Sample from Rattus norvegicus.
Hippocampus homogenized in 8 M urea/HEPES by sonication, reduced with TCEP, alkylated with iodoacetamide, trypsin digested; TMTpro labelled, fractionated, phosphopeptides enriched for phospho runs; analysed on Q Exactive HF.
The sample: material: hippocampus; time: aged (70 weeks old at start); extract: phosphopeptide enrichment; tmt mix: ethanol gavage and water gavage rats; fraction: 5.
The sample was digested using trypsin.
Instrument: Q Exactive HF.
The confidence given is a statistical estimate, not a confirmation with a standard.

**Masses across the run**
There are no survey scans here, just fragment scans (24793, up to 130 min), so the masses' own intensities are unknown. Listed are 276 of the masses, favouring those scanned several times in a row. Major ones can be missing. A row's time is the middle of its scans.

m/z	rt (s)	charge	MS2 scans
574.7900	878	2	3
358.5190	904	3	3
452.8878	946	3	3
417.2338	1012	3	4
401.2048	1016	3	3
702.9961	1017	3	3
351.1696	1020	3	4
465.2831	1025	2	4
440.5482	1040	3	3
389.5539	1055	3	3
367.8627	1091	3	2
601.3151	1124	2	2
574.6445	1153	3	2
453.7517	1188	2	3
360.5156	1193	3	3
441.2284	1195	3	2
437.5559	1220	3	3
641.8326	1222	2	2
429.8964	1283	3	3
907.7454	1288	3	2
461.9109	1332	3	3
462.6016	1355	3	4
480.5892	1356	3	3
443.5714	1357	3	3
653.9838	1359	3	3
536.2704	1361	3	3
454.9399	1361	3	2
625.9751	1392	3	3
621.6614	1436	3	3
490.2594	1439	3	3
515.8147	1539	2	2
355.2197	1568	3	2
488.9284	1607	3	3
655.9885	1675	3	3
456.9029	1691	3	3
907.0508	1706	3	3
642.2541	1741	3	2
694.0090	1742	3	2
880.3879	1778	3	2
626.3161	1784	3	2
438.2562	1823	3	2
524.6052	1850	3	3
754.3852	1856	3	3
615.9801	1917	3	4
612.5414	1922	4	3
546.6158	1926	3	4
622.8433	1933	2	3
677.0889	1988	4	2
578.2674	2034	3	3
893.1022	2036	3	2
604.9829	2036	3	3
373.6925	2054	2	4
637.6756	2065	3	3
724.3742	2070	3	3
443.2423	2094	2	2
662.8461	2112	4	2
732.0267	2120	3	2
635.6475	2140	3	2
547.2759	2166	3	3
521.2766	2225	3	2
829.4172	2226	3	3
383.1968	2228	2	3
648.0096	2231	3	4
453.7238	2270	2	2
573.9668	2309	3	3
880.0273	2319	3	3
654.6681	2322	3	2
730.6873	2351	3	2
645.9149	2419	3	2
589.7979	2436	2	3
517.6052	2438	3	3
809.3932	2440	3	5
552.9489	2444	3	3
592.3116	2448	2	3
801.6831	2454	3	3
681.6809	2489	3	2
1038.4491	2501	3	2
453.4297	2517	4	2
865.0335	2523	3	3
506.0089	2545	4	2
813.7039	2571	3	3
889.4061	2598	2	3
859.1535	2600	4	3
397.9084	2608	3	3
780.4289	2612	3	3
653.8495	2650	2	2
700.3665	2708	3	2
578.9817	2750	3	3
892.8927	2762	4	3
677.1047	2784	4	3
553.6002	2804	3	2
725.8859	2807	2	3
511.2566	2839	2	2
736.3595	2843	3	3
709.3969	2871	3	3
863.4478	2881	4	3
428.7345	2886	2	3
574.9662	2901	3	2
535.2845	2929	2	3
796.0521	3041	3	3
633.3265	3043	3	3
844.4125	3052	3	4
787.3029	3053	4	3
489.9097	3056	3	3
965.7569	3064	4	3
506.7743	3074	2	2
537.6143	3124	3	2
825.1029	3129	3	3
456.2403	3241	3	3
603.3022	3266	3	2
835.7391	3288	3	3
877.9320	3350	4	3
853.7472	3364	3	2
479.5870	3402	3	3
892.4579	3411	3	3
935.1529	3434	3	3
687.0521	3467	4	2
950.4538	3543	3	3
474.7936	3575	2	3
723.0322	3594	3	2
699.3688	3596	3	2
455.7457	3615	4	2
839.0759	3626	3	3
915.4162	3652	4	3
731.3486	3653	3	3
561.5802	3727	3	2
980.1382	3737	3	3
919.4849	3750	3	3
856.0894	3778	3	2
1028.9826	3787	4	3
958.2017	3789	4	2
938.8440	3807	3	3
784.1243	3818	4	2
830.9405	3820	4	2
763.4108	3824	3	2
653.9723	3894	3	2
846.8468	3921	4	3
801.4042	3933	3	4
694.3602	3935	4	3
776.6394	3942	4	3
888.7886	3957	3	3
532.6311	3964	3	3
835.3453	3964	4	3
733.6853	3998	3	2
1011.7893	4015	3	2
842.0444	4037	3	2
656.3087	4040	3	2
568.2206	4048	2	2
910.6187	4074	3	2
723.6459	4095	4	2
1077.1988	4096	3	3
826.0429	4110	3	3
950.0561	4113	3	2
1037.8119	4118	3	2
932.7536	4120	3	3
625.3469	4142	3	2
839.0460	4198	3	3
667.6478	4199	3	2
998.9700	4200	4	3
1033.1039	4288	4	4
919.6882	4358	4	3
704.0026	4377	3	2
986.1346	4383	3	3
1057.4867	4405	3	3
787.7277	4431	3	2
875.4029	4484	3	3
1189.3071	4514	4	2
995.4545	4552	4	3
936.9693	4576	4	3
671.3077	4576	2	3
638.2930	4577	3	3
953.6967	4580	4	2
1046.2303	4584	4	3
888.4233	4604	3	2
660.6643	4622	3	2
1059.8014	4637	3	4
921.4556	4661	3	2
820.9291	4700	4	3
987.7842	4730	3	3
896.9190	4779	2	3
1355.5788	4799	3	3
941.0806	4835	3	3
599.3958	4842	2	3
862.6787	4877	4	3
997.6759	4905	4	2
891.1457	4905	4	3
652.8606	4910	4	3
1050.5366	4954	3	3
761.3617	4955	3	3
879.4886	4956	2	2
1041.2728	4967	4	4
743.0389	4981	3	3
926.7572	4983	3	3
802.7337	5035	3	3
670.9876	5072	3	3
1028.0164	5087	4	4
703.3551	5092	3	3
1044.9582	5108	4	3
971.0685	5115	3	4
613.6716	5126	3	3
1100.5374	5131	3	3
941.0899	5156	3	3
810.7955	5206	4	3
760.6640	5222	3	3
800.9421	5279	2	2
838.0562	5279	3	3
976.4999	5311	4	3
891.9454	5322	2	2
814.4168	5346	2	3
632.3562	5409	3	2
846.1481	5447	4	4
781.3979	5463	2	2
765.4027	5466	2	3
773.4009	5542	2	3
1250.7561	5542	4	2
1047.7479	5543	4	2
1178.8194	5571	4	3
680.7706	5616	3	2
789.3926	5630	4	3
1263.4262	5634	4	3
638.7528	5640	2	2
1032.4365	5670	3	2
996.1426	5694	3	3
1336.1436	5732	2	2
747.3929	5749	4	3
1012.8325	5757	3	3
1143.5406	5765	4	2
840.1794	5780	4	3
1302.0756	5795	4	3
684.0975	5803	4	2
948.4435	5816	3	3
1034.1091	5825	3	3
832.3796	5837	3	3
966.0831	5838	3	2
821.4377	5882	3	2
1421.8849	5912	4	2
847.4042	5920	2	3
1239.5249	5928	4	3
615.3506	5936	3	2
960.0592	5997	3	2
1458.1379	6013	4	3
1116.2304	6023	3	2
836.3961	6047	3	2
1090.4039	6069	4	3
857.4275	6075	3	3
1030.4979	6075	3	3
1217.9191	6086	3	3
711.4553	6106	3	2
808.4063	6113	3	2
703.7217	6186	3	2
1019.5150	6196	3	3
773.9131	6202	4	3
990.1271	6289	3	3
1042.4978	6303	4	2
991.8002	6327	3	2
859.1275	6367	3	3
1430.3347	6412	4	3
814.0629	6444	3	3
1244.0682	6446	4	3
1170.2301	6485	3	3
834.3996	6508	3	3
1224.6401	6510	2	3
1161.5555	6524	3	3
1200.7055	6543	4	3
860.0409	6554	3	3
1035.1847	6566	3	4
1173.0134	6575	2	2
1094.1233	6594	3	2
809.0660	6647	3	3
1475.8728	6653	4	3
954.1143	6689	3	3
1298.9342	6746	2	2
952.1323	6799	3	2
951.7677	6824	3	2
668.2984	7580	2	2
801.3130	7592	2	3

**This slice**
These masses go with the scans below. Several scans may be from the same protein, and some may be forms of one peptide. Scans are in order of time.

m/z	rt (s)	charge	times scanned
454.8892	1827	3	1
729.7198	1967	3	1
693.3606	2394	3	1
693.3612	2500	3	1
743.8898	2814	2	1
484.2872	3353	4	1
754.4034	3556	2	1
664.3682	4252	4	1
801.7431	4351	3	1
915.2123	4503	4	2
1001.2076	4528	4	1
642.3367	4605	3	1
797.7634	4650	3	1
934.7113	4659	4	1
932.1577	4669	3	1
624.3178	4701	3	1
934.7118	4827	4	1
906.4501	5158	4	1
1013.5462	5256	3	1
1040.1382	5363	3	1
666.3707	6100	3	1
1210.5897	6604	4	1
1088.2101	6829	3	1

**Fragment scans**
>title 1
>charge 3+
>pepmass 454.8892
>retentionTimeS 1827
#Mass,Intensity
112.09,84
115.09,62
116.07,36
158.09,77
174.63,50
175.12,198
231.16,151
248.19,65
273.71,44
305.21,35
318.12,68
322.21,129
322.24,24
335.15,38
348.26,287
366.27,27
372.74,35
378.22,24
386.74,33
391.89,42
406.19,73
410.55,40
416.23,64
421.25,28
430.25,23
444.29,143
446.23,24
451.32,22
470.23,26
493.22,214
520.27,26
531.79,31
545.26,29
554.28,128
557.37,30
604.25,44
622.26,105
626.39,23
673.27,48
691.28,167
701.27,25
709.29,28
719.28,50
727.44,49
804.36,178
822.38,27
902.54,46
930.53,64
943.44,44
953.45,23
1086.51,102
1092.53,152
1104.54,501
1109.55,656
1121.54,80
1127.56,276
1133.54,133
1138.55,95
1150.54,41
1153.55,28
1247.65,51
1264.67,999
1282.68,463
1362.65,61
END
Peptide candidates:
1. [TMTpro]-RLS[Phospho]ESAC[Carbamidomethyl]R [0.99]
Source protein: Son of sevenless homolog 1 (Drosophila) (Sos1, A6H9Q3)
Annotation:
175.12  y1
335.15  y2
406.19  y3
493.22  y4
622.26  y5
231.16  b1^2
158.09  y1-17
318.12  y2-17
604.25  y5-18
691.28  y6-98
804.36  y7-98
557.37  b2-17
322.21  b3-98^2
386.74  b4-98^2
430.25  b5-98^2
470.23  b5-18^2
930.53  b6-98
1362.65  precursor
112.09  immonium R-17
305.21  intact tag

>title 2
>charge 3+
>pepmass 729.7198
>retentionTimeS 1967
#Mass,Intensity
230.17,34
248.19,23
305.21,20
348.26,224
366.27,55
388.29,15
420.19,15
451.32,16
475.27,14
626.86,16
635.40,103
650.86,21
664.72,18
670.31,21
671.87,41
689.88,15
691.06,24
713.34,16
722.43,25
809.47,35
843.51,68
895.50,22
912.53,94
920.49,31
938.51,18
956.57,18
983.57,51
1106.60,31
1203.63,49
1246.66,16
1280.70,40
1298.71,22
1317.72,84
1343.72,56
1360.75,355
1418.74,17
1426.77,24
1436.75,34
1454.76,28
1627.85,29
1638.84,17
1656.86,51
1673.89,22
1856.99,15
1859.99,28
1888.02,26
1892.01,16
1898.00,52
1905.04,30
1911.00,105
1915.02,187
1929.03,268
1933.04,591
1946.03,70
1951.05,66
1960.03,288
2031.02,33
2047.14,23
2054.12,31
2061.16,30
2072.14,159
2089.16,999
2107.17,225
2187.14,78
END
Peptide candidates:
1. [TMTpro]-RRPES[Phospho]APAESSPSK[TMTpro] [0.90]
Source protein: Son of sevenless homolog 1 (Drosophila) (Sos1, A6H9Q3)
Annotation:
451.32  y1
635.40  y3
722.43  y4
809.47  y5
938.51  y6
1106.60  y8
843.51  b4
920.49  y6-18
1246.66  y10-98
912.53  b5-98
983.57  b6-98
1280.70  b9-98
1454.76  b11-98
1638.84  b13-98
2187.14  precursor
305.21  intact tag

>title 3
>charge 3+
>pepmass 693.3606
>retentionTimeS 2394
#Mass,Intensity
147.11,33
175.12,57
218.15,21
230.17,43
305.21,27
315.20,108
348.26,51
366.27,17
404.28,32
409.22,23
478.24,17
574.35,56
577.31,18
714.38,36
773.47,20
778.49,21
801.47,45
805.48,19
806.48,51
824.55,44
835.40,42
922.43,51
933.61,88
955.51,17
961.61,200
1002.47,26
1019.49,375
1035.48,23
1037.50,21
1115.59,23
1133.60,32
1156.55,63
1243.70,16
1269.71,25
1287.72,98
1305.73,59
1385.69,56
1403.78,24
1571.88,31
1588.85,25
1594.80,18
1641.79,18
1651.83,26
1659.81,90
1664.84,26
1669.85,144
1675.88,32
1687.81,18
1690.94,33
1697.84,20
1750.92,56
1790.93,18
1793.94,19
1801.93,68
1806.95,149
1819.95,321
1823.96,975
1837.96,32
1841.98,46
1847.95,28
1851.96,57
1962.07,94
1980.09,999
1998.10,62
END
Peptide candidates:
1. [TMTpro]-SK[TMTpro]HPSGSNVS[Phospho]FSR [0.98]
Source protein: Transmembrane protein 94 (Tmem94, A0A8I6AA40)
Annotation:
175.12  y1
409.22  y3
824.55  b2
961.61  b3
1403.78  b8
1669.85  b10
478.24  y4-98
577.31  y5-98
835.40  y8-98
922.43  y9-98
1019.49  y10-98
1156.55  y11-98
1588.85  y12-98
1571.88  b10-98
1651.83  b10-18
933.61  a3
305.21  intact tag

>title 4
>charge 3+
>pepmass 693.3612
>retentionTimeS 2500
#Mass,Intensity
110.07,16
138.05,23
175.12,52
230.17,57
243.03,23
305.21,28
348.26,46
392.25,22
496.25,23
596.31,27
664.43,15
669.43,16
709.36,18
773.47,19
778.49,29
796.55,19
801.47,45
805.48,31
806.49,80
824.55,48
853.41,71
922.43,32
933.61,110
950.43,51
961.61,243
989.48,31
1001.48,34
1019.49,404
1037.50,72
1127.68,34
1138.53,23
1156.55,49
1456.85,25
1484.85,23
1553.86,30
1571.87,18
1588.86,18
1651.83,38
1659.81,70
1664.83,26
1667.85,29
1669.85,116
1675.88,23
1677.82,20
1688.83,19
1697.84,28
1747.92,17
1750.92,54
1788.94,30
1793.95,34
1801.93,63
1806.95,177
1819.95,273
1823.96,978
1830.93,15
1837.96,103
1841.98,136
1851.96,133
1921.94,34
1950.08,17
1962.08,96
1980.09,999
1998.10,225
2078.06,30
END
The same precursor as scan 3, but 2 min later. A modification may sit on another residue here, which would move the fragments between the two sites. Recurring here: scan 3's b2, b3, b10 and y1.
Peptide candidates:
1. [TMTpro]-SK[TMTpro]HPS[Phospho]GSNVSFSR [0.95]
Source protein: Transmembrane protein 94 (Tmem94, A0A8I6AA40)
Annotation:
175.12  y1
496.25  y4
709.36  y6
853.41  y8
392.25  b1
824.55  b2
961.61  b3
1669.85  b10
922.43  y9-98
1019.49  y10-98
1156.55  y11-98
1588.86  y12-98
1127.68  b5-98
1484.85  b9-98
1571.87  b10-98
1651.83  b10-18
796.55  a2
933.61  a3
2078.06  precursor
110.07  immonium H
305.21  intact tag

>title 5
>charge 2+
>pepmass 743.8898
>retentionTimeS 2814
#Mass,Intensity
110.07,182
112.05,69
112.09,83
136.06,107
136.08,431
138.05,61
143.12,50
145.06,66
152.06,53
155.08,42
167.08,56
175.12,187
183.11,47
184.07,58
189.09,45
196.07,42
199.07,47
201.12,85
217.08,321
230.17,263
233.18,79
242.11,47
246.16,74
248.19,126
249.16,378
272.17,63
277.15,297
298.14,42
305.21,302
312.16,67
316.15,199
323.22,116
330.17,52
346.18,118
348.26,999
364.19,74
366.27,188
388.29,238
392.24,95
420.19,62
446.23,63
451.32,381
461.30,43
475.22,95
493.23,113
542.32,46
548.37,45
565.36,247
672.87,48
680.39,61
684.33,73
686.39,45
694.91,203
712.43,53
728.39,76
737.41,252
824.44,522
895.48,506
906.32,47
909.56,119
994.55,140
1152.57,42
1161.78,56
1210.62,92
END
Peptide candidates:
1. YLSEVASGDNK[TMTpro] [0.99]
Source protein: 14-3-3 protein beta/alpha (Ywhab, P35213)
Annotation:
451.32  y1
565.36  y2
680.39  y3
737.41  y4
824.44  y5
895.48  y6
994.55  y7
1210.62  y9
277.15  b2
364.19  b3
493.23  b4
346.18  b3-18
475.22  b4-18
249.16  a2
298.14  internal SEV-18
312.16  internal LSE-18
316.15  internal SEV
330.17  internal LSE
136.08  immonium Y
305.21  intact tag

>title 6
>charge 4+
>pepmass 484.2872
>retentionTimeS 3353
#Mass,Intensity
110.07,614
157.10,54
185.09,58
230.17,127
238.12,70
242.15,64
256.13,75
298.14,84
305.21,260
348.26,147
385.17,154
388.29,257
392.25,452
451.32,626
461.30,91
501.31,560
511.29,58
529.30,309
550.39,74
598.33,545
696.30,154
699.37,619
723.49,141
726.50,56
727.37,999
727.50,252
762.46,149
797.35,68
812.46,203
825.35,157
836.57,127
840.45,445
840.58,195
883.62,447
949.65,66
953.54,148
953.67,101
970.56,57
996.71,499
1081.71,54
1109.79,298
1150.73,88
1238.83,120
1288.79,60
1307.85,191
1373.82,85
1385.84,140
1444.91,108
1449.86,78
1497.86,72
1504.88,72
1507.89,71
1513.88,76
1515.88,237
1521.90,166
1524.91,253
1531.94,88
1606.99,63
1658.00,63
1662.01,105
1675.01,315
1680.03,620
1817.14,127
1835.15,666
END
Peptide candidates:
1. [TMTpro]-SHS[Phospho]ELIK[TMTpro]K[TMTpro] [0.90]
2. [TMTpro]-SHS[Phospho]ELLK[TMTpro]K[TMTpro] [0.10]
Mass alone cannot separate the I and L versions.
Source protein: Phosphatidylcholine translocator ABCB4 (Abcb4, Q08201) (or a close relative)
Annotation under the best match:
451.32  y1
883.62  y2
996.71  y3
1109.79  y4
1238.83  y5
392.25  b1
529.30  b2
696.30  b3
825.35  b4
1307.85  y6-98
1444.91  y7-98
511.29  b2-18
598.33  b3-98
727.37  b4-98
840.45  b5-98
953.54  b6-98
1385.84  b7-98
501.31  a2
797.35  a4
110.07  immonium H
305.21  intact tag

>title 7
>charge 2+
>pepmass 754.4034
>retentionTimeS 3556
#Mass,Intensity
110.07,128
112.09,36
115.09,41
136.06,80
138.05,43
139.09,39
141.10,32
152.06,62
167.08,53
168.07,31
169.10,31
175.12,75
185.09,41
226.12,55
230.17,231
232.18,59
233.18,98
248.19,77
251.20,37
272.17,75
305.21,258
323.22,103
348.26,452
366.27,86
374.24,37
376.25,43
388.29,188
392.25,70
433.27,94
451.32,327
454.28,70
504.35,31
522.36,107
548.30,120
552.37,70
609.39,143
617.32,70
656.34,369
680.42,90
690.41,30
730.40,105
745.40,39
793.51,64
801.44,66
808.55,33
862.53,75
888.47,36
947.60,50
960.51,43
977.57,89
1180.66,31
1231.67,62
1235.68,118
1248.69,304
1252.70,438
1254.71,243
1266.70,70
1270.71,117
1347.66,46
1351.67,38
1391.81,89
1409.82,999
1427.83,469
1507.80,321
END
Peptide candidates:
1. [TMTpro]-QDS[Phospho]LASAK[TMTpro] [0.99]
Source protein: Sorting nexin (Snx33, A6J4R8)
Annotation:
451.32  y1
522.36  y2
609.39  y3
680.42  y4
793.51  y5
960.51  y6
433.27  b1
548.30  b2
504.35  y2-18
862.53  y6-98
977.57  y7-98
617.32  b3-98
730.40  b4-98
801.44  b5-98
888.47  b6-98
745.40  precursor-18^2
1507.80  precursor
305.21  intact tag

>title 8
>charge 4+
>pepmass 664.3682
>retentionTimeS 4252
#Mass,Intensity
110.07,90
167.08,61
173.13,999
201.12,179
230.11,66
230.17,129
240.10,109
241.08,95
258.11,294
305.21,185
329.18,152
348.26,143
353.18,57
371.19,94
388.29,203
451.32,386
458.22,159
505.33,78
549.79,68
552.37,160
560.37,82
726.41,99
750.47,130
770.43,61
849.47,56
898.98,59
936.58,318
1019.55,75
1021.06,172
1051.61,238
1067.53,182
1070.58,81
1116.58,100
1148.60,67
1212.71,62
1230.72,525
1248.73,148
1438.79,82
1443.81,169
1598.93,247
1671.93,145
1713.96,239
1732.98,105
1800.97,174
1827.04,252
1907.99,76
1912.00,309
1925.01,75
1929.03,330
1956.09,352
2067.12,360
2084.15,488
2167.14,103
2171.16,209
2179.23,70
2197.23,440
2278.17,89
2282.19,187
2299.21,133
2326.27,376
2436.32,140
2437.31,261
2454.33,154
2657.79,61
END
Peptide candidates:
1. SIQEIQELDK[TMTpro]DDESLRK[TMTpro] [0.99]
Source protein: Rho GDP-dissociation inhibitor 1 (Arhgdia, Q5XI73)
Annotation:
451.32  y1
936.58  y5
1051.61  y6
1598.93  y8
1713.96  y9
1827.04  y10
1956.09  y11
2084.15  y12
2197.23  y13
2326.27  y14
2454.33  y15
201.12  b2
329.18  b3
458.22  b4
2067.12  y12-17
2179.23  y13-18
2436.32  y15-18
2437.31  y15-17
173.13  a2
230.11  internal QE-28
240.10  internal QE-18
258.11  internal QE
353.18  internal IQE-18
371.19  internal IQE
305.21  intact tag

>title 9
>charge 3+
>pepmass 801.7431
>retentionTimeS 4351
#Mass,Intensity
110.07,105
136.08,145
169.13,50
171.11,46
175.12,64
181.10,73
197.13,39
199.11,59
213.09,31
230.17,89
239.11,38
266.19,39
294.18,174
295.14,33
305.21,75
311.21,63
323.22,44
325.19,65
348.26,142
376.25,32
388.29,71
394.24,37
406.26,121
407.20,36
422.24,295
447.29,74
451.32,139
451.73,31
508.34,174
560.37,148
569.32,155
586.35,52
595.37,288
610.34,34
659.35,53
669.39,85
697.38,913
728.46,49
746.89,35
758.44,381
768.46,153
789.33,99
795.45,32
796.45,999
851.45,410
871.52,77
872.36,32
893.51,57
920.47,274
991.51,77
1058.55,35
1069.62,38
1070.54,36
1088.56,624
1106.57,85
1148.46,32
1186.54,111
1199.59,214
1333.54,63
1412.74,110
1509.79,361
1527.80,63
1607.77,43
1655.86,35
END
Peptide candidates:
1. [TMTpro]-TYQVPPVQPASPGS[Phospho]HNALR [0.55]
2. [TMTpro]-TYQVPPVQPAS[Phospho]PGSHNALR [0.40]
These differ only in where the modification sits.
Source protein: WD repeat-containing protein 7 (Wdr7, Q9ERH3)
Annotation under the best match:
175.12  y1
610.34  y5
1186.54  y11
1607.77  y15
406.26  b1
569.32  b2
697.38  b3
796.45  b4
893.51  b5
920.47  y9-98
991.51  y10-98
1088.56  y11-98
1412.74  y14-98
1509.79  y15-98
669.39  a3
768.46  a4
169.13  internal VP-28
197.13  internal VP
294.18  internal VPP
325.19  internal QVP
422.24  internal QVPP
110.07  immonium H
136.08  immonium Y
305.21  intact tag

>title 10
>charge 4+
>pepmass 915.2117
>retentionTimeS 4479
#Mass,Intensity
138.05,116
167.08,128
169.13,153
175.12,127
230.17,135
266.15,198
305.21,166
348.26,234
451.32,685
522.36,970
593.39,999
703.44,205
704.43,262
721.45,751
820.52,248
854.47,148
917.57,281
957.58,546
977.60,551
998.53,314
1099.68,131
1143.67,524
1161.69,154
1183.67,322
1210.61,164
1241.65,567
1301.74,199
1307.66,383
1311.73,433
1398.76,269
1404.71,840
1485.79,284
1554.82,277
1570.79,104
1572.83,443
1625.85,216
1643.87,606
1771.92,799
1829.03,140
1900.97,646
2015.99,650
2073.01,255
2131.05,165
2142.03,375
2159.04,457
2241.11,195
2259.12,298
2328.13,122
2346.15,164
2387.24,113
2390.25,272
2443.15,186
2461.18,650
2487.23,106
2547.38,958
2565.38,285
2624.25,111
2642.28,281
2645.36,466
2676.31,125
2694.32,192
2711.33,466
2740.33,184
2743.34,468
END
Peptide candidates:
1. [TMTpro]-ARPSQLPEQSSSAQQNGSVSDIS[Phospho]PVQAAK[TMTpro] at M+2 [0.75]
2. [TMTpro]-ARPSQLPEQSSSAQQN[Deamidated]GS[Phospho]VSDISPVQAAK[TMTpro] at M+1 [0.10]
Source protein: Kinesin-like protein (rCG_44775, A6I5I0)
Annotation under the best match:
451.32  y1
522.36  y2
593.39  y3
721.45  y4
820.52  y5
917.57  y6
957.58  b6
1183.67  b8
1311.73  b9
1398.76  b10
1485.79  b11
1572.83  b12
1643.87  b13
1771.92  b14
703.44  y4-18
704.43  y4-17
1099.68  y8-98
1301.74  y10-98
1554.82  b12-18
1625.85  b13-18
348.26  a1
305.21  intact tag

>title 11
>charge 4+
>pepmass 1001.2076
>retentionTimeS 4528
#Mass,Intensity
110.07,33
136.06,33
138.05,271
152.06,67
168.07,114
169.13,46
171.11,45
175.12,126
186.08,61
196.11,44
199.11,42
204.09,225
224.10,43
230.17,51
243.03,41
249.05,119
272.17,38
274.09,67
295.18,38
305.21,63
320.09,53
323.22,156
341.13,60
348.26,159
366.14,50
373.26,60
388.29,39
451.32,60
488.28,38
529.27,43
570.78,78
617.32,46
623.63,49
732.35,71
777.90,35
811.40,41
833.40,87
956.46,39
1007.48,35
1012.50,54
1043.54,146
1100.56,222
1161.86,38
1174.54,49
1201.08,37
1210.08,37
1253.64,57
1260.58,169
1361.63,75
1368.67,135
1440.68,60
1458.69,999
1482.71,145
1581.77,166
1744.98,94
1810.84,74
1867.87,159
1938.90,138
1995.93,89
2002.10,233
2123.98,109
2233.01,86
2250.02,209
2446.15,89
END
Peptide candidates:
1. [TMTpro]-HSSC[Carbamidomethyl]HVQLDNVGGDGAGQGS[Phospho]PVPTC[Carbamidomethyl]GPLTDEDVVR [0.99]
Source protein: tRNA-dihydrouridine(47) synthase [NAD(P)(+)] (Dus3l, A0ABK0LCL8)
Annotation:
175.12  y1
373.26  y3
488.28  y4
617.32  y5
732.35  y6
833.40  y7
1043.54  y9
1100.56  y10
1260.58  y11
1361.63  y12
1458.69  y13
1012.50  b6
570.78  b7^2
1253.64  b8
1368.67  b9
1482.71  b10
1581.77  b11
1810.84  b14
1867.87  b15
1938.90  b16
1995.93  b17
2123.98  b18
1440.68  y13-18
811.40  b12-17^2
2250.02  b20-98
2446.15  b22-98
171.11  internal PT-28
199.11  internal PT
110.07  immonium H
305.21  intact tag

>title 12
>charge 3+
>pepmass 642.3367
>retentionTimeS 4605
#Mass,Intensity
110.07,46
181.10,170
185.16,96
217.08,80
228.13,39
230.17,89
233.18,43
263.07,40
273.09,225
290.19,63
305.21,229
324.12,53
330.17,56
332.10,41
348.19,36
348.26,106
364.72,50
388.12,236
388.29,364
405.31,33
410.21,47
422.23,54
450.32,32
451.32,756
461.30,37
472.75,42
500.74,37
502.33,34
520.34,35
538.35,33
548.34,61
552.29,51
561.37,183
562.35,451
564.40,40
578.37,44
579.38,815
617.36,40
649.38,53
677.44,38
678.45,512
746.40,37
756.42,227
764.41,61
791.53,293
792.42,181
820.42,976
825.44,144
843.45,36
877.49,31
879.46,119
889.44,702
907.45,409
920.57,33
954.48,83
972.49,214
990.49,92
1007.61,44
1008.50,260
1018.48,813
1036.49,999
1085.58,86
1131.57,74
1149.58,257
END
Peptide candidates:
1. [Acetyl]-T[Phospho]M[Oxidation]DK[TMTpro]SELVQK[TMTpro] [0.99]
Source protein: 14-3-3 protein beta/alpha (Ywhab, P35213)
Annotation:
451.32  y1
579.38  y2
290.19  y2^2
678.45  y3
791.53  y4
920.57  y5
1007.61  y6
561.37  y2-18
562.35  y2-17
273.09  b2-98
388.12  b3-98
820.42  b4-98
907.45  b5-98
1036.49  b6-98
1149.58  b7-98
217.08  internal SE
228.13  internal VQ
263.07  internal M[Oxidation]D
330.17  internal SEL
502.33  internal K[TMTpro]S-18
520.34  internal K[TMTpro]S
548.34  internal DK[TMTpro]
649.38  internal K[TMTpro]SE
764.41  internal DK[TMTpro]SE
305.21  intact tag

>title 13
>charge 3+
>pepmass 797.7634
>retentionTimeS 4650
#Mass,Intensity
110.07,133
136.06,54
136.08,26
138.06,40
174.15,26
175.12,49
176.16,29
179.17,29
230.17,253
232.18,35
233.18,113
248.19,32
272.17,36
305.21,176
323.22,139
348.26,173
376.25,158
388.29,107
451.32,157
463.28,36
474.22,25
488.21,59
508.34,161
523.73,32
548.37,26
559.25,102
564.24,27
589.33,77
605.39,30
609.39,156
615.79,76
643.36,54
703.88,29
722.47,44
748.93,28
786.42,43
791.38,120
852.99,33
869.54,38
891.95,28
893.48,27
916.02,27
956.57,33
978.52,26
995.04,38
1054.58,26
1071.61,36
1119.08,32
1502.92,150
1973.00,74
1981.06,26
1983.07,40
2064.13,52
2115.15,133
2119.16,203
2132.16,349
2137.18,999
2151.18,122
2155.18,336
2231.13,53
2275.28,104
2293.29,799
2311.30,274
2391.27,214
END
Peptide candidates:
1. [TMTpro]-ASGS[Phospho]SDK[TMTpro]GGSFLTGK[TMTpro] [0.95]
Source protein: WD repeat-containing protein 7 (Wdr7, Q9ERH3)
Annotation:
451.32  y1
508.34  y2
609.39  y3
722.47  y4
869.54  y5
956.57  y6
1502.92  y9
852.99  y11^2
376.25  b1
463.28  b2
891.95  b12^2
916.02  y13-98^2
589.33  b4-98
791.38  b6-98
786.42  b11-98^2
893.48  b13-98^2
348.26  a1
2391.27  precursor
305.21  intact tag

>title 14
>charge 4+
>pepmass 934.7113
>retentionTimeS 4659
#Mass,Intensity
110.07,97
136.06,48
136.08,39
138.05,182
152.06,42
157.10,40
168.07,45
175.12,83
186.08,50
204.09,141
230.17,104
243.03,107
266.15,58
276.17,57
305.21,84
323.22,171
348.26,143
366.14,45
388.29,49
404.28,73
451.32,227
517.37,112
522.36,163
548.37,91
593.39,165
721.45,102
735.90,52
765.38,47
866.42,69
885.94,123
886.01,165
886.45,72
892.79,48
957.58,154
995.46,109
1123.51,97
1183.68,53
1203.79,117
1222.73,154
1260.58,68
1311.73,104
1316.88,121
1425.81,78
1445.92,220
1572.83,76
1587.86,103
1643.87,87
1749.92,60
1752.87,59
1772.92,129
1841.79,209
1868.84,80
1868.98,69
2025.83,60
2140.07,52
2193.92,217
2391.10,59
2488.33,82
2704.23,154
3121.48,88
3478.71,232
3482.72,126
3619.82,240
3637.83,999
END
Peptide candidates:
1. [TMTpro]-ARPSQLPEQSSSAQQNGS[Phospho]VSDIS[Phospho]PVQAAK[TMTpro] [0.45]
2. [TMTpro]-ARPSQLPEQSSSAQQNGSVS[Phospho]DIS[Phospho]PVQAAK[TMTpro] [0.30]
3. [TMTpro]-ARPSQLPEQSSSAQQNGS[Phospho]VS[Phospho]DISPVQAAK[TMTpro] [0.15]
These differ only in where the modification sits.
Source protein: Kinesin-like protein (rCG_44775, A6I5I0)
Annotation under the best match:
451.32  y1
522.36  y2
593.39  y3
721.45  y4
957.58  b6
1183.68  b8
1311.73  b9
1572.83  b12
1643.87  b13
2140.07  b18-98
348.26  a1
305.21  intact tag

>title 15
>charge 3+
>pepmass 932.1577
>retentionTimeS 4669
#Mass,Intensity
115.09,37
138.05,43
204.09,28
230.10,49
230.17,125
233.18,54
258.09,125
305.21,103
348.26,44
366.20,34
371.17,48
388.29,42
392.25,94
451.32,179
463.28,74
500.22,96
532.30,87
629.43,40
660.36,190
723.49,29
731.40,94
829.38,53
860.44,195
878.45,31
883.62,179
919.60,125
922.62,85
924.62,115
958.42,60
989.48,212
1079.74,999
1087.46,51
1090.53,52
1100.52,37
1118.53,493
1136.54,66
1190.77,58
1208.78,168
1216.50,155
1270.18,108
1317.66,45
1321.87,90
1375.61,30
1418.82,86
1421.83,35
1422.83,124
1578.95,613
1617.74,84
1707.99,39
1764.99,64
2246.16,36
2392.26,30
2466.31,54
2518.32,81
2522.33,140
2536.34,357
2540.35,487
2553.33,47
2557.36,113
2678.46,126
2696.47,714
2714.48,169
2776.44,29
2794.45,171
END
Peptide candidates:
1. [TMTpro]-SAS[Phospho]QAEEEPC[Carbamidomethyl]LEPVK[TMTpro]K[TMTpro] [0.99]
Source protein: Voltage-dependent L-type calcium channel subunit beta-2 (Cacnb2, Q8VGC3)
Annotation:
451.32  y1
883.62  y2
1079.74  y4
1208.78  y5
1321.87  y6
1578.95  y8
1707.99  y9
392.25  b1
463.28  b2
829.38  b5
958.42  b6
1087.46  b7
1216.50  b8
1190.77  y5-18
532.30  b3-98
660.36  b4-98
731.40  b5-98
860.44  b6-98
989.48  b7-98
1118.53  b8-98
1375.61  b10-98
1617.74  b12-98
2246.16  b15-98
2794.45  precursor
230.10  internal PC[Carbamidomethyl]-28
258.09  internal PC[Carbamidomethyl]
371.17  internal PC[Carbamidomethyl]L
500.22  internal EPC[Carbamidomethyl]L
629.43  internal PVK[TMTpro]
305.21  intact tag

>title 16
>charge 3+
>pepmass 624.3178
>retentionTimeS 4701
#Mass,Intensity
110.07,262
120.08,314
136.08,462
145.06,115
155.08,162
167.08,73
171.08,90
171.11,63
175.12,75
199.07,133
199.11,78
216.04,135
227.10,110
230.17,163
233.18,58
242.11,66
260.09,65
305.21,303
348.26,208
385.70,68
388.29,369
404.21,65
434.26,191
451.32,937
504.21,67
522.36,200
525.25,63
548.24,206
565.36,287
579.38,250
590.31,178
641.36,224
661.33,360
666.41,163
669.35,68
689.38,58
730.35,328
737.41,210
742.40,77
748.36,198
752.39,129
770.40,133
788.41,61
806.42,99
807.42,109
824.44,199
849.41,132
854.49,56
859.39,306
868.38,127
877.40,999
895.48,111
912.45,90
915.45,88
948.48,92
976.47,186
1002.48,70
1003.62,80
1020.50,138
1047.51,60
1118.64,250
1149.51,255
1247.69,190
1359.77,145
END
Relative to scan 5, the neutral mass is about 384.17 Da heavier. The peaks in common include that scan's y1, y2, y4, y5 and y6. Moved by the same mass: scan 5's b2 to 661.33, b3 to 748.36, b4 to 877.40.
Peptide candidates:
1. [TMTpro]-Y[Phospho]LSEVASGDNK[TMTpro] [0.99]
Source protein: 14-3-3 protein beta/alpha (Ywhab, P35213)
Annotation:
451.32  y1
565.36  y2
737.41  y4
824.44  y5
895.48  y6
548.24  b1
661.33  b2
748.36  b3
877.40  b4
976.47  b5
1047.51  b6
807.42  y5-17
404.21  y5-17^2
730.35  b3-18
859.39  b4-18
849.41  a4
948.48  a5
145.06  internal SG
171.11  internal VA
260.09  internal SGD
136.08  immonium Y
216.04  immonium Y(ph)
305.21  intact tag

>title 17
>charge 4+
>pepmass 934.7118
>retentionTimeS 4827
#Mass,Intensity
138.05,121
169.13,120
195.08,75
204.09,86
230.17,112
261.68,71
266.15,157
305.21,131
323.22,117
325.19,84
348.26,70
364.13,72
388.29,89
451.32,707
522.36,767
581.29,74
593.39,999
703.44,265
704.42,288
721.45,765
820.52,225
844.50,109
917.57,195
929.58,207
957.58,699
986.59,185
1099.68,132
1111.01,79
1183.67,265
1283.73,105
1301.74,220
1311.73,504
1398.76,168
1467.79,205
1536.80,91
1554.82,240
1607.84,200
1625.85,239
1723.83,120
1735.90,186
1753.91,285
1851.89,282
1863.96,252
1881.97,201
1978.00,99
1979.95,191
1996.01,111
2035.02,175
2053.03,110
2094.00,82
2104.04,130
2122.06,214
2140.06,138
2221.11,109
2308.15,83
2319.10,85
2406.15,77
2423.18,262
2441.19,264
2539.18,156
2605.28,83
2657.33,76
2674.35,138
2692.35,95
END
Peptide candidates:
1. [TMTpro]-ARPSQLPEQSS[Phospho]SAQQNGSVSDIS[Phospho]PVQAAK[TMTpro] [0.60]
2. [TMTpro]-ARPSQLPEQSSS[Phospho]AQQNGSVSDIS[Phospho]PVQAAK[TMTpro] [0.35]
3. [TMTpro]-ARPSQLPEQS[Phospho]SSAQQNGSVSDIS[Phospho]PVQAAK[TMTpro] [0.05]
These differ only in where the modification sits.
Source protein: Kinesin-like protein (rCG_44775, A6I5I0)
Annotation under the best match:
451.32  y1
522.36  y2
261.68  y2^2
593.39  y3
721.45  y4
820.52  y5
917.57  y6
844.50  b5
957.58  b6
1183.67  b8
1311.73  b9
1398.76  b10
1723.83  b13
1851.89  b14
1979.95  b15
2094.00  b16
2539.18  b21
703.44  y4-18
704.42  y4-17
986.59  y7-98
1099.68  y8-98
1301.74  y10-98
1467.79  b11-98
1554.82  b12-98
1625.85  b13-98
1753.91  b14-98
1881.97  b15-98
1996.01  b16-98
2053.03  b17-98
2140.06  b18-98
1111.01  b18-17^2
2319.10  b19-18
2406.15  b20-18
2441.19  b21-98
348.26  a1
929.58  a6
325.19  internal PVQ
364.13  internal S[Phospho]PV
305.21  intact tag

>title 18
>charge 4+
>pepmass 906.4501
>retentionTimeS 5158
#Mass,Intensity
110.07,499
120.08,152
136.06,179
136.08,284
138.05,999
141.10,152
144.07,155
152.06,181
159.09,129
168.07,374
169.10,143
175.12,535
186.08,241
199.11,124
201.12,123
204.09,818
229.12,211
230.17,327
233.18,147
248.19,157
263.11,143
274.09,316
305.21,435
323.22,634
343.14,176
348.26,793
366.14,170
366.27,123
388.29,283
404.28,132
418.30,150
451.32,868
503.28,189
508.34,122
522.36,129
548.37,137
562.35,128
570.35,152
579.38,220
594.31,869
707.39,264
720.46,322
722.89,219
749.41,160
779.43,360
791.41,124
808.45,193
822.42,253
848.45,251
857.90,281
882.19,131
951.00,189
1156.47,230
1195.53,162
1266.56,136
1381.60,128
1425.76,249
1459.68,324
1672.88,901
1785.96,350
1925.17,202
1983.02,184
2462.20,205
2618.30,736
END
Peptide candidates:
1. [TMTpro]-K[TMTpro]ST[Phospho]PPSSAIDIDATGLDAEENDIPANHR [0.70]
2. [TMTpro]-K[TMTpro]S[Phospho]TPPSSAIDIDATGLDAEENDIPANHR [0.20]
These differ only in where the modification sits.
Source protein: Voltage-dependent L-type calcium channel subunit beta-2 (Cacnb2, Q8VGC3)
Annotation under the best match:
175.12  y1
594.31  y5
707.39  y6
822.42  y7
503.28  b3^2
722.89  b8^2
779.43  b9^2
1672.88  b10
1785.96  b11
951.00  b12^2
110.07  immonium H
305.21  intact tag

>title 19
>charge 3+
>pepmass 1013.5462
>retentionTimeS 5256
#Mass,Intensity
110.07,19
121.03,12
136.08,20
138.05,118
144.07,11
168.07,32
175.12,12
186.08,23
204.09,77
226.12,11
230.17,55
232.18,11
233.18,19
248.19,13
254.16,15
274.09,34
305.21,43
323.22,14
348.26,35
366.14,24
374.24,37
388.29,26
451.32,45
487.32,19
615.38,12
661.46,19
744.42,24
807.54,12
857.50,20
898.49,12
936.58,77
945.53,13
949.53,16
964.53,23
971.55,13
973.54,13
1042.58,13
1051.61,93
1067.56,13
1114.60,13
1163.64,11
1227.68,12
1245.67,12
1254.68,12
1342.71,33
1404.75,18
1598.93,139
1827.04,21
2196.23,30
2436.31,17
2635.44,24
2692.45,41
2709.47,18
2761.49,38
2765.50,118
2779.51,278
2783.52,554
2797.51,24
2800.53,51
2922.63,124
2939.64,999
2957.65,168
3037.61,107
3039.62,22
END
Against scan 8, this peptide measures about 384.17 Da heavier. The peaks in common include scan 8's y1, y5, y6, y8 and y10.
Peptide candidates:
1. [TMTpro]-S[Phospho]IQEIQELDK[TMTpro]DDESLRK[TMTpro] [0.99]
Source protein: Rho GDP-dissociation inhibitor 1 (Arhgdia, Q5XI73)
Annotation:
451.32  y1
807.54  y4
936.58  y5
1051.61  y6
1598.93  y8
1827.04  y10
1042.58  y12^2
1163.64  y14^2
1227.68  y15^2
2436.31  y15-18
487.32  b2-98
615.38  b3-98
744.42  b4-98
857.50  b5-98
1114.60  b7-98
1342.71  b9-98
945.53  b11-98^2
1067.56  b13-98^2
1245.67  b16-98^2
305.21  intact tag

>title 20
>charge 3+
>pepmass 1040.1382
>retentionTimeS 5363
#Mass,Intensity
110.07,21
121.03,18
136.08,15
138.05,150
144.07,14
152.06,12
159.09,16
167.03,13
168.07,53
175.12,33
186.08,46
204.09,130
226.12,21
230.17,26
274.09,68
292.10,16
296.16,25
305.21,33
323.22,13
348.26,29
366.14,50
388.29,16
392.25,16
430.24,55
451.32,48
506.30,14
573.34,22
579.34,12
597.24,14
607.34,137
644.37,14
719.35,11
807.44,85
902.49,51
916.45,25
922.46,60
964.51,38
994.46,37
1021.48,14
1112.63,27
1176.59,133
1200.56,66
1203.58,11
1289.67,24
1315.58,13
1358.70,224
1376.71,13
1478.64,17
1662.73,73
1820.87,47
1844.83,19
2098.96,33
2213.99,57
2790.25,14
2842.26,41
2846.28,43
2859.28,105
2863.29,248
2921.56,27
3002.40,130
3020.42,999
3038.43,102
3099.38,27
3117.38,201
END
Peptide candidates:
1. [TMTpro]-SQGSGSRPDLS[Phospho]PSYDYDDFSPSITR [0.95]
2. [TMTpro]-SQGSGSRPDLSPS[Phospho]YDYDDFSPSITR [0.05]
These differ only in where the modification sits.
Source protein: Kinesin-like protein (rCG_44775, A6I5I0)
Annotation under the best match:
175.12  y1
573.34  y5
807.44  y7
922.46  y8
1200.56  y10
1315.58  y11
1478.64  y12
1662.73  y14
392.25  b1
964.51  b7
1176.59  b9
1289.67  b10
1844.83  y16-98
1358.70  b11-98
1820.87  b15-98
2098.96  b17-98
2213.99  b18-98
136.08  immonium Y
305.21  intact tag

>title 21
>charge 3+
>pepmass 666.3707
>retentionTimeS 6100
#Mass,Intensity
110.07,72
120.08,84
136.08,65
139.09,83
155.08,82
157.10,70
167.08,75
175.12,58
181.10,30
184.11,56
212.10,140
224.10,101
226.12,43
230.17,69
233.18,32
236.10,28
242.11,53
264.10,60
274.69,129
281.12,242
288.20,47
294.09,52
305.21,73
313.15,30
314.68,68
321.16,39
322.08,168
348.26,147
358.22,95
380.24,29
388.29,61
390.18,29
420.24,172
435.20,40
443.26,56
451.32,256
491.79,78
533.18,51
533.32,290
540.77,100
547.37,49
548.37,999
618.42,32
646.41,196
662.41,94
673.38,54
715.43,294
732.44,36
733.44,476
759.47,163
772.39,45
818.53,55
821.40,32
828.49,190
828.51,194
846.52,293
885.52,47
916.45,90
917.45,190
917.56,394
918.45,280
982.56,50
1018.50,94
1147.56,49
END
Peptide candidates:
1. [TMTpro]-DIISLAPGS[Phospho]PNPK[TMTpro] [0.99]
Source protein: Kynurenine/alpha-aminoadipate aminotransferase, mitochondrial (Aadat, Q64602)
Annotation:
451.32  y1
548.37  y2
274.69  y2^2
662.41  y3
759.47  y4
380.24  y4^2
540.77  y7^2
420.24  b1
533.32  b2
646.41  b3
733.44  b4
846.52  b5
917.56  b6
828.49  y5-98
885.52  y6-98
443.26  y6-98^2
982.56  y7-98
491.79  y7-98^2
715.43  b4-18
828.51  b5-18
618.42  a3
818.53  a5
155.08  internal PG
184.11  internal PN-28
212.10  internal PN
226.12  internal APG
322.08  internal PGS[Phospho]
533.18  internal PGS[Phospho]PN
305.21  intact tag

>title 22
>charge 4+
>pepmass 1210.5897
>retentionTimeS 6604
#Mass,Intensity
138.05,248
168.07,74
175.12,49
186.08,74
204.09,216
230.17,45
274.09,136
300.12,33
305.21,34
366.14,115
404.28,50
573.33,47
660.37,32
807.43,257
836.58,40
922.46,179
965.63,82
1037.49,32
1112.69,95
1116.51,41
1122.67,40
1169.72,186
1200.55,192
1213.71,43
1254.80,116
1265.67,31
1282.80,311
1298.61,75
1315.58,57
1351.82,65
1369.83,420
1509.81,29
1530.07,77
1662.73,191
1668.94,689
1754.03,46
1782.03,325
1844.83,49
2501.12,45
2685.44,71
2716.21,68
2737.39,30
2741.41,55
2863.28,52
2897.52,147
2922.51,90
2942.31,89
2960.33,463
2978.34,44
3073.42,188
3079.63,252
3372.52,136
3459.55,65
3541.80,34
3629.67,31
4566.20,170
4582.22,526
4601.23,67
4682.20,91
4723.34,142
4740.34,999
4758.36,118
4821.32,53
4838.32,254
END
Against scan 20, the neutral mass is about 1720.94 Da heavier. Shared peaks include that scan's y1, y5, y7, y8, y10, y11 and y14. Shifted by that mass: that scan's b7 to 2685.44 (b20 here), b9 to 2897.52 (b22 here).
Peptide candidates:
1. [TMTpro]-VK[TMTpro]EFGISPSDIPFSQGSGSRPDLS[Phospho]PSYDYDDFSPSITR [0.99]
Source protein: Kinesin-like protein (rCG_44775, A6I5I0)
Annotation:
175.12  y1
573.33  y5
660.37  y6
807.43  y7
922.46  y8
1037.49  y9
1200.55  y10
1315.58  y11
1662.73  y14
404.28  b1
836.58  b2
965.63  b3
1112.69  b4
1169.72  b5
1282.80  b6
1369.83  b7
1668.94  b10
1782.03  b11
2685.44  b20
2897.52  b22
1844.83  y16-98
2501.12  y23-98
2716.21  y25-98
2863.28  y26-98
2960.33  y27-98
3073.42  y28-98
3372.52  y31-98
3459.55  y32-98
3629.67  y34-98
1351.82  b7-18
3079.63  b24-98
3541.80  b28-98
1254.80  a6
1754.03  a11
300.12  internal PSD
305.21  intact tag

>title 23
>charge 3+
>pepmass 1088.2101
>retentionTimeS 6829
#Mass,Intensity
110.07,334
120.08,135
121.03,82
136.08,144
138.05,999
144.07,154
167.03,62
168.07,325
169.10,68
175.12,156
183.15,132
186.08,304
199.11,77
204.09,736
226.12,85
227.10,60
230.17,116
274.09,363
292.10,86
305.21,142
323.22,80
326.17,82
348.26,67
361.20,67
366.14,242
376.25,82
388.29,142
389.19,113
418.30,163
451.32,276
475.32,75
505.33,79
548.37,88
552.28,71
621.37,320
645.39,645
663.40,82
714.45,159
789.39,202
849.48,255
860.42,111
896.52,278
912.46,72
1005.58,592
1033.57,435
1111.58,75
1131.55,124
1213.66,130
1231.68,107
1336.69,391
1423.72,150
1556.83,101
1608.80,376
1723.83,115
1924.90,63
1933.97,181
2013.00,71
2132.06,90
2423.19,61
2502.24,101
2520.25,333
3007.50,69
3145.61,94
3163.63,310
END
Peptide candidates:
1. [TMTpro]-LSAS[Phospho]PPGHPTPIDGGASPQFDLDVFISR [0.99]
Source protein: Mitogen-activated protein kinase 4 (Mapk4, G3V9J9)
Annotation:
175.12  y1
621.37  y5
849.48  y7
1111.58  y9
1336.69  y11
1423.72  y12
1608.80  y15
1723.83  y16
1933.97  y18
2132.06  y20
2423.19  y23
2520.25  y24
418.30  b1
505.33  b2
1131.55  b8
2502.24  y24-18
645.39  b4-98
896.52  b7-98
1033.57  b8-98
1231.68  b10-98
1556.83  b13-98
548.37  a3
199.11  internal PT
226.12  internal PQ
326.17  internal PID
389.19  internal PPGH
110.07  immonium H
120.08  immonium F
305.21  intact tag

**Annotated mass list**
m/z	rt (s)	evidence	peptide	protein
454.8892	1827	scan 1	[TMTpro]-RLS[Phospho]ESAC[Carbamidomethyl]R	Sos1
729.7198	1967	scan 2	[TMTpro]-RRPES[Phospho]APAESSPSK[TMTpro]	Sos1
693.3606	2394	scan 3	[TMTpro]-SK[TMTpro]HPSGSNVS[Phospho]FSR	Tmem94
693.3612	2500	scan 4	[TMTpro]-SK[TMTpro]HPS[Phospho]GSNVSFSR	Tmem94
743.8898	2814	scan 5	YLSEVASGDNK[TMTpro]	Ywhab
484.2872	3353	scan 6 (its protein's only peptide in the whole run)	[TMTpro]-SHS[Phospho]ELIK[TMTpro]K[TMTpro]	Abcb4 (or a close relative) (rests on one peptide)
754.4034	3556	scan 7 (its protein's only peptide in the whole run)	[TMTpro]-QDS[Phospho]LASAK[TMTpro]	Snx33 (rests on one peptide)
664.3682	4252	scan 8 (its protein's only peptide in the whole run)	SIQEIQELDK[TMTpro]DDESLRK[TMTpro]	Arhgdia (rests on one peptide)
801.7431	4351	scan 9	[TMTpro]-TYQVPPVQPASPGS[Phospho]HNALR (site uncertain)	Wdr7
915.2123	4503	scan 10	[TMTpro]-ARPSQLPEQSSSAQQNGSVSDIS[Phospho]PVQAAK[TMTpro] at M+2 (modification uncertain)	Kinesin-like protein (A6I5I0)
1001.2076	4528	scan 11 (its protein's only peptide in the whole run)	[TMTpro]-HSSC[Carbamidomethyl]HVQLDNVGGDGAGQGS[Phospho]PVPTC[Carbamidomethyl]GPLTDEDVVR	Dus3l (rests on one peptide)
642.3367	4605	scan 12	[Acetyl]-T[Phospho]M[Oxidation]DK[TMTpro]SELVQK[TMTpro]	Ywhab
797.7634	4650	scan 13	[TMTpro]-ASGS[Phospho]SDK[TMTpro]GGSFLTGK[TMTpro]	Wdr7
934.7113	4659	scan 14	[TMTpro]-ARPSQLPEQSSSAQQNGS[Phospho]VSDIS[Phospho]PVQAAK[TMTpro] (site uncertain)	Kinesin-like protein (A6I5I0)
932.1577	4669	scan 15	[TMTpro]-SAS[Phospho]QAEEEPC[Carbamidomethyl]LEPVK[TMTpro]K[TMTpro]	Cacnb2
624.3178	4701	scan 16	[TMTpro]-Y[Phospho]LSEVASGDNK[TMTpro]	Ywhab
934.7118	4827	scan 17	[TMTpro]-ARPSQLPEQSS[Phospho]SAQQNGSVSDIS[Phospho]PVQAAK[TMTpro] (site uncertain)	Kinesin-like protein (A6I5I0)
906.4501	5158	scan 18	[TMTpro]-K[TMTpro]ST[Phospho]PPSSAIDIDATGLDAEENDIPANHR (site uncertain)	Cacnb2
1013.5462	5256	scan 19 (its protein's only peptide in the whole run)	[TMTpro]-S[Phospho]IQEIQELDK[TMTpro]DDESLRK[TMTpro]	Arhgdia (rests on one peptide)
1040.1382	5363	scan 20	[TMTpro]-SQGSGSRPDLS[Phospho]PSYDYDDFSPSITR (site uncertain)	Kinesin-like protein (A6I5I0)
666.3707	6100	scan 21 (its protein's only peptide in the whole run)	[TMTpro]-DIISLAPGS[Phospho]PNPK[TMTpro]	Aadat (rests on one peptide)
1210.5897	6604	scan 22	[TMTpro]-VK[TMTpro]EFGISPSDIPFSQGSGSRPDLS[Phospho]PSYDYDDFSPSITR	Kinesin-like protein (A6I5I0)
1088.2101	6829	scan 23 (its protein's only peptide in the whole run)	[TMTpro]-LSAS[Phospho]PPGHPTPIDGGASPQFDLDVFISR	Mapk4 (rests on one peptide)

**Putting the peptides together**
- Scans 1 and 2: 2 peptides of Son of sevenless homolog 1 (Drosophila) (Sos1, A6H9Q3). These scans cover residues 399-406 and 1143-1156 of its 1319 residues.
- Scans 5, 12 and 16: 2 peptides of 14-3-3 protein beta/alpha (Ywhab, P35213). These scans cover residues 2-11 and 130-140 of its 246 residues.
- Scans 9 and 13: 2 peptides of WD repeat-containing protein 7 (Wdr7, Q9ERH3). These scans cover residues 723-737 and 1444-1462 of its 1488 residues.
- Scans 10, 14, 17, 20 and 22: 3 peptides of Kinesin-like protein (rCG_44775, A6I5I0). These scans cover residues 117-145 and 549-586 of its 743 residues.
- Scans 15 and 18: 2 peptides of Voltage-dependent L-type calcium channel subunit beta-2 (Cacnb2, Q8VGC3). These scans cover residues 213-240 and 508-523 of its 655 residues.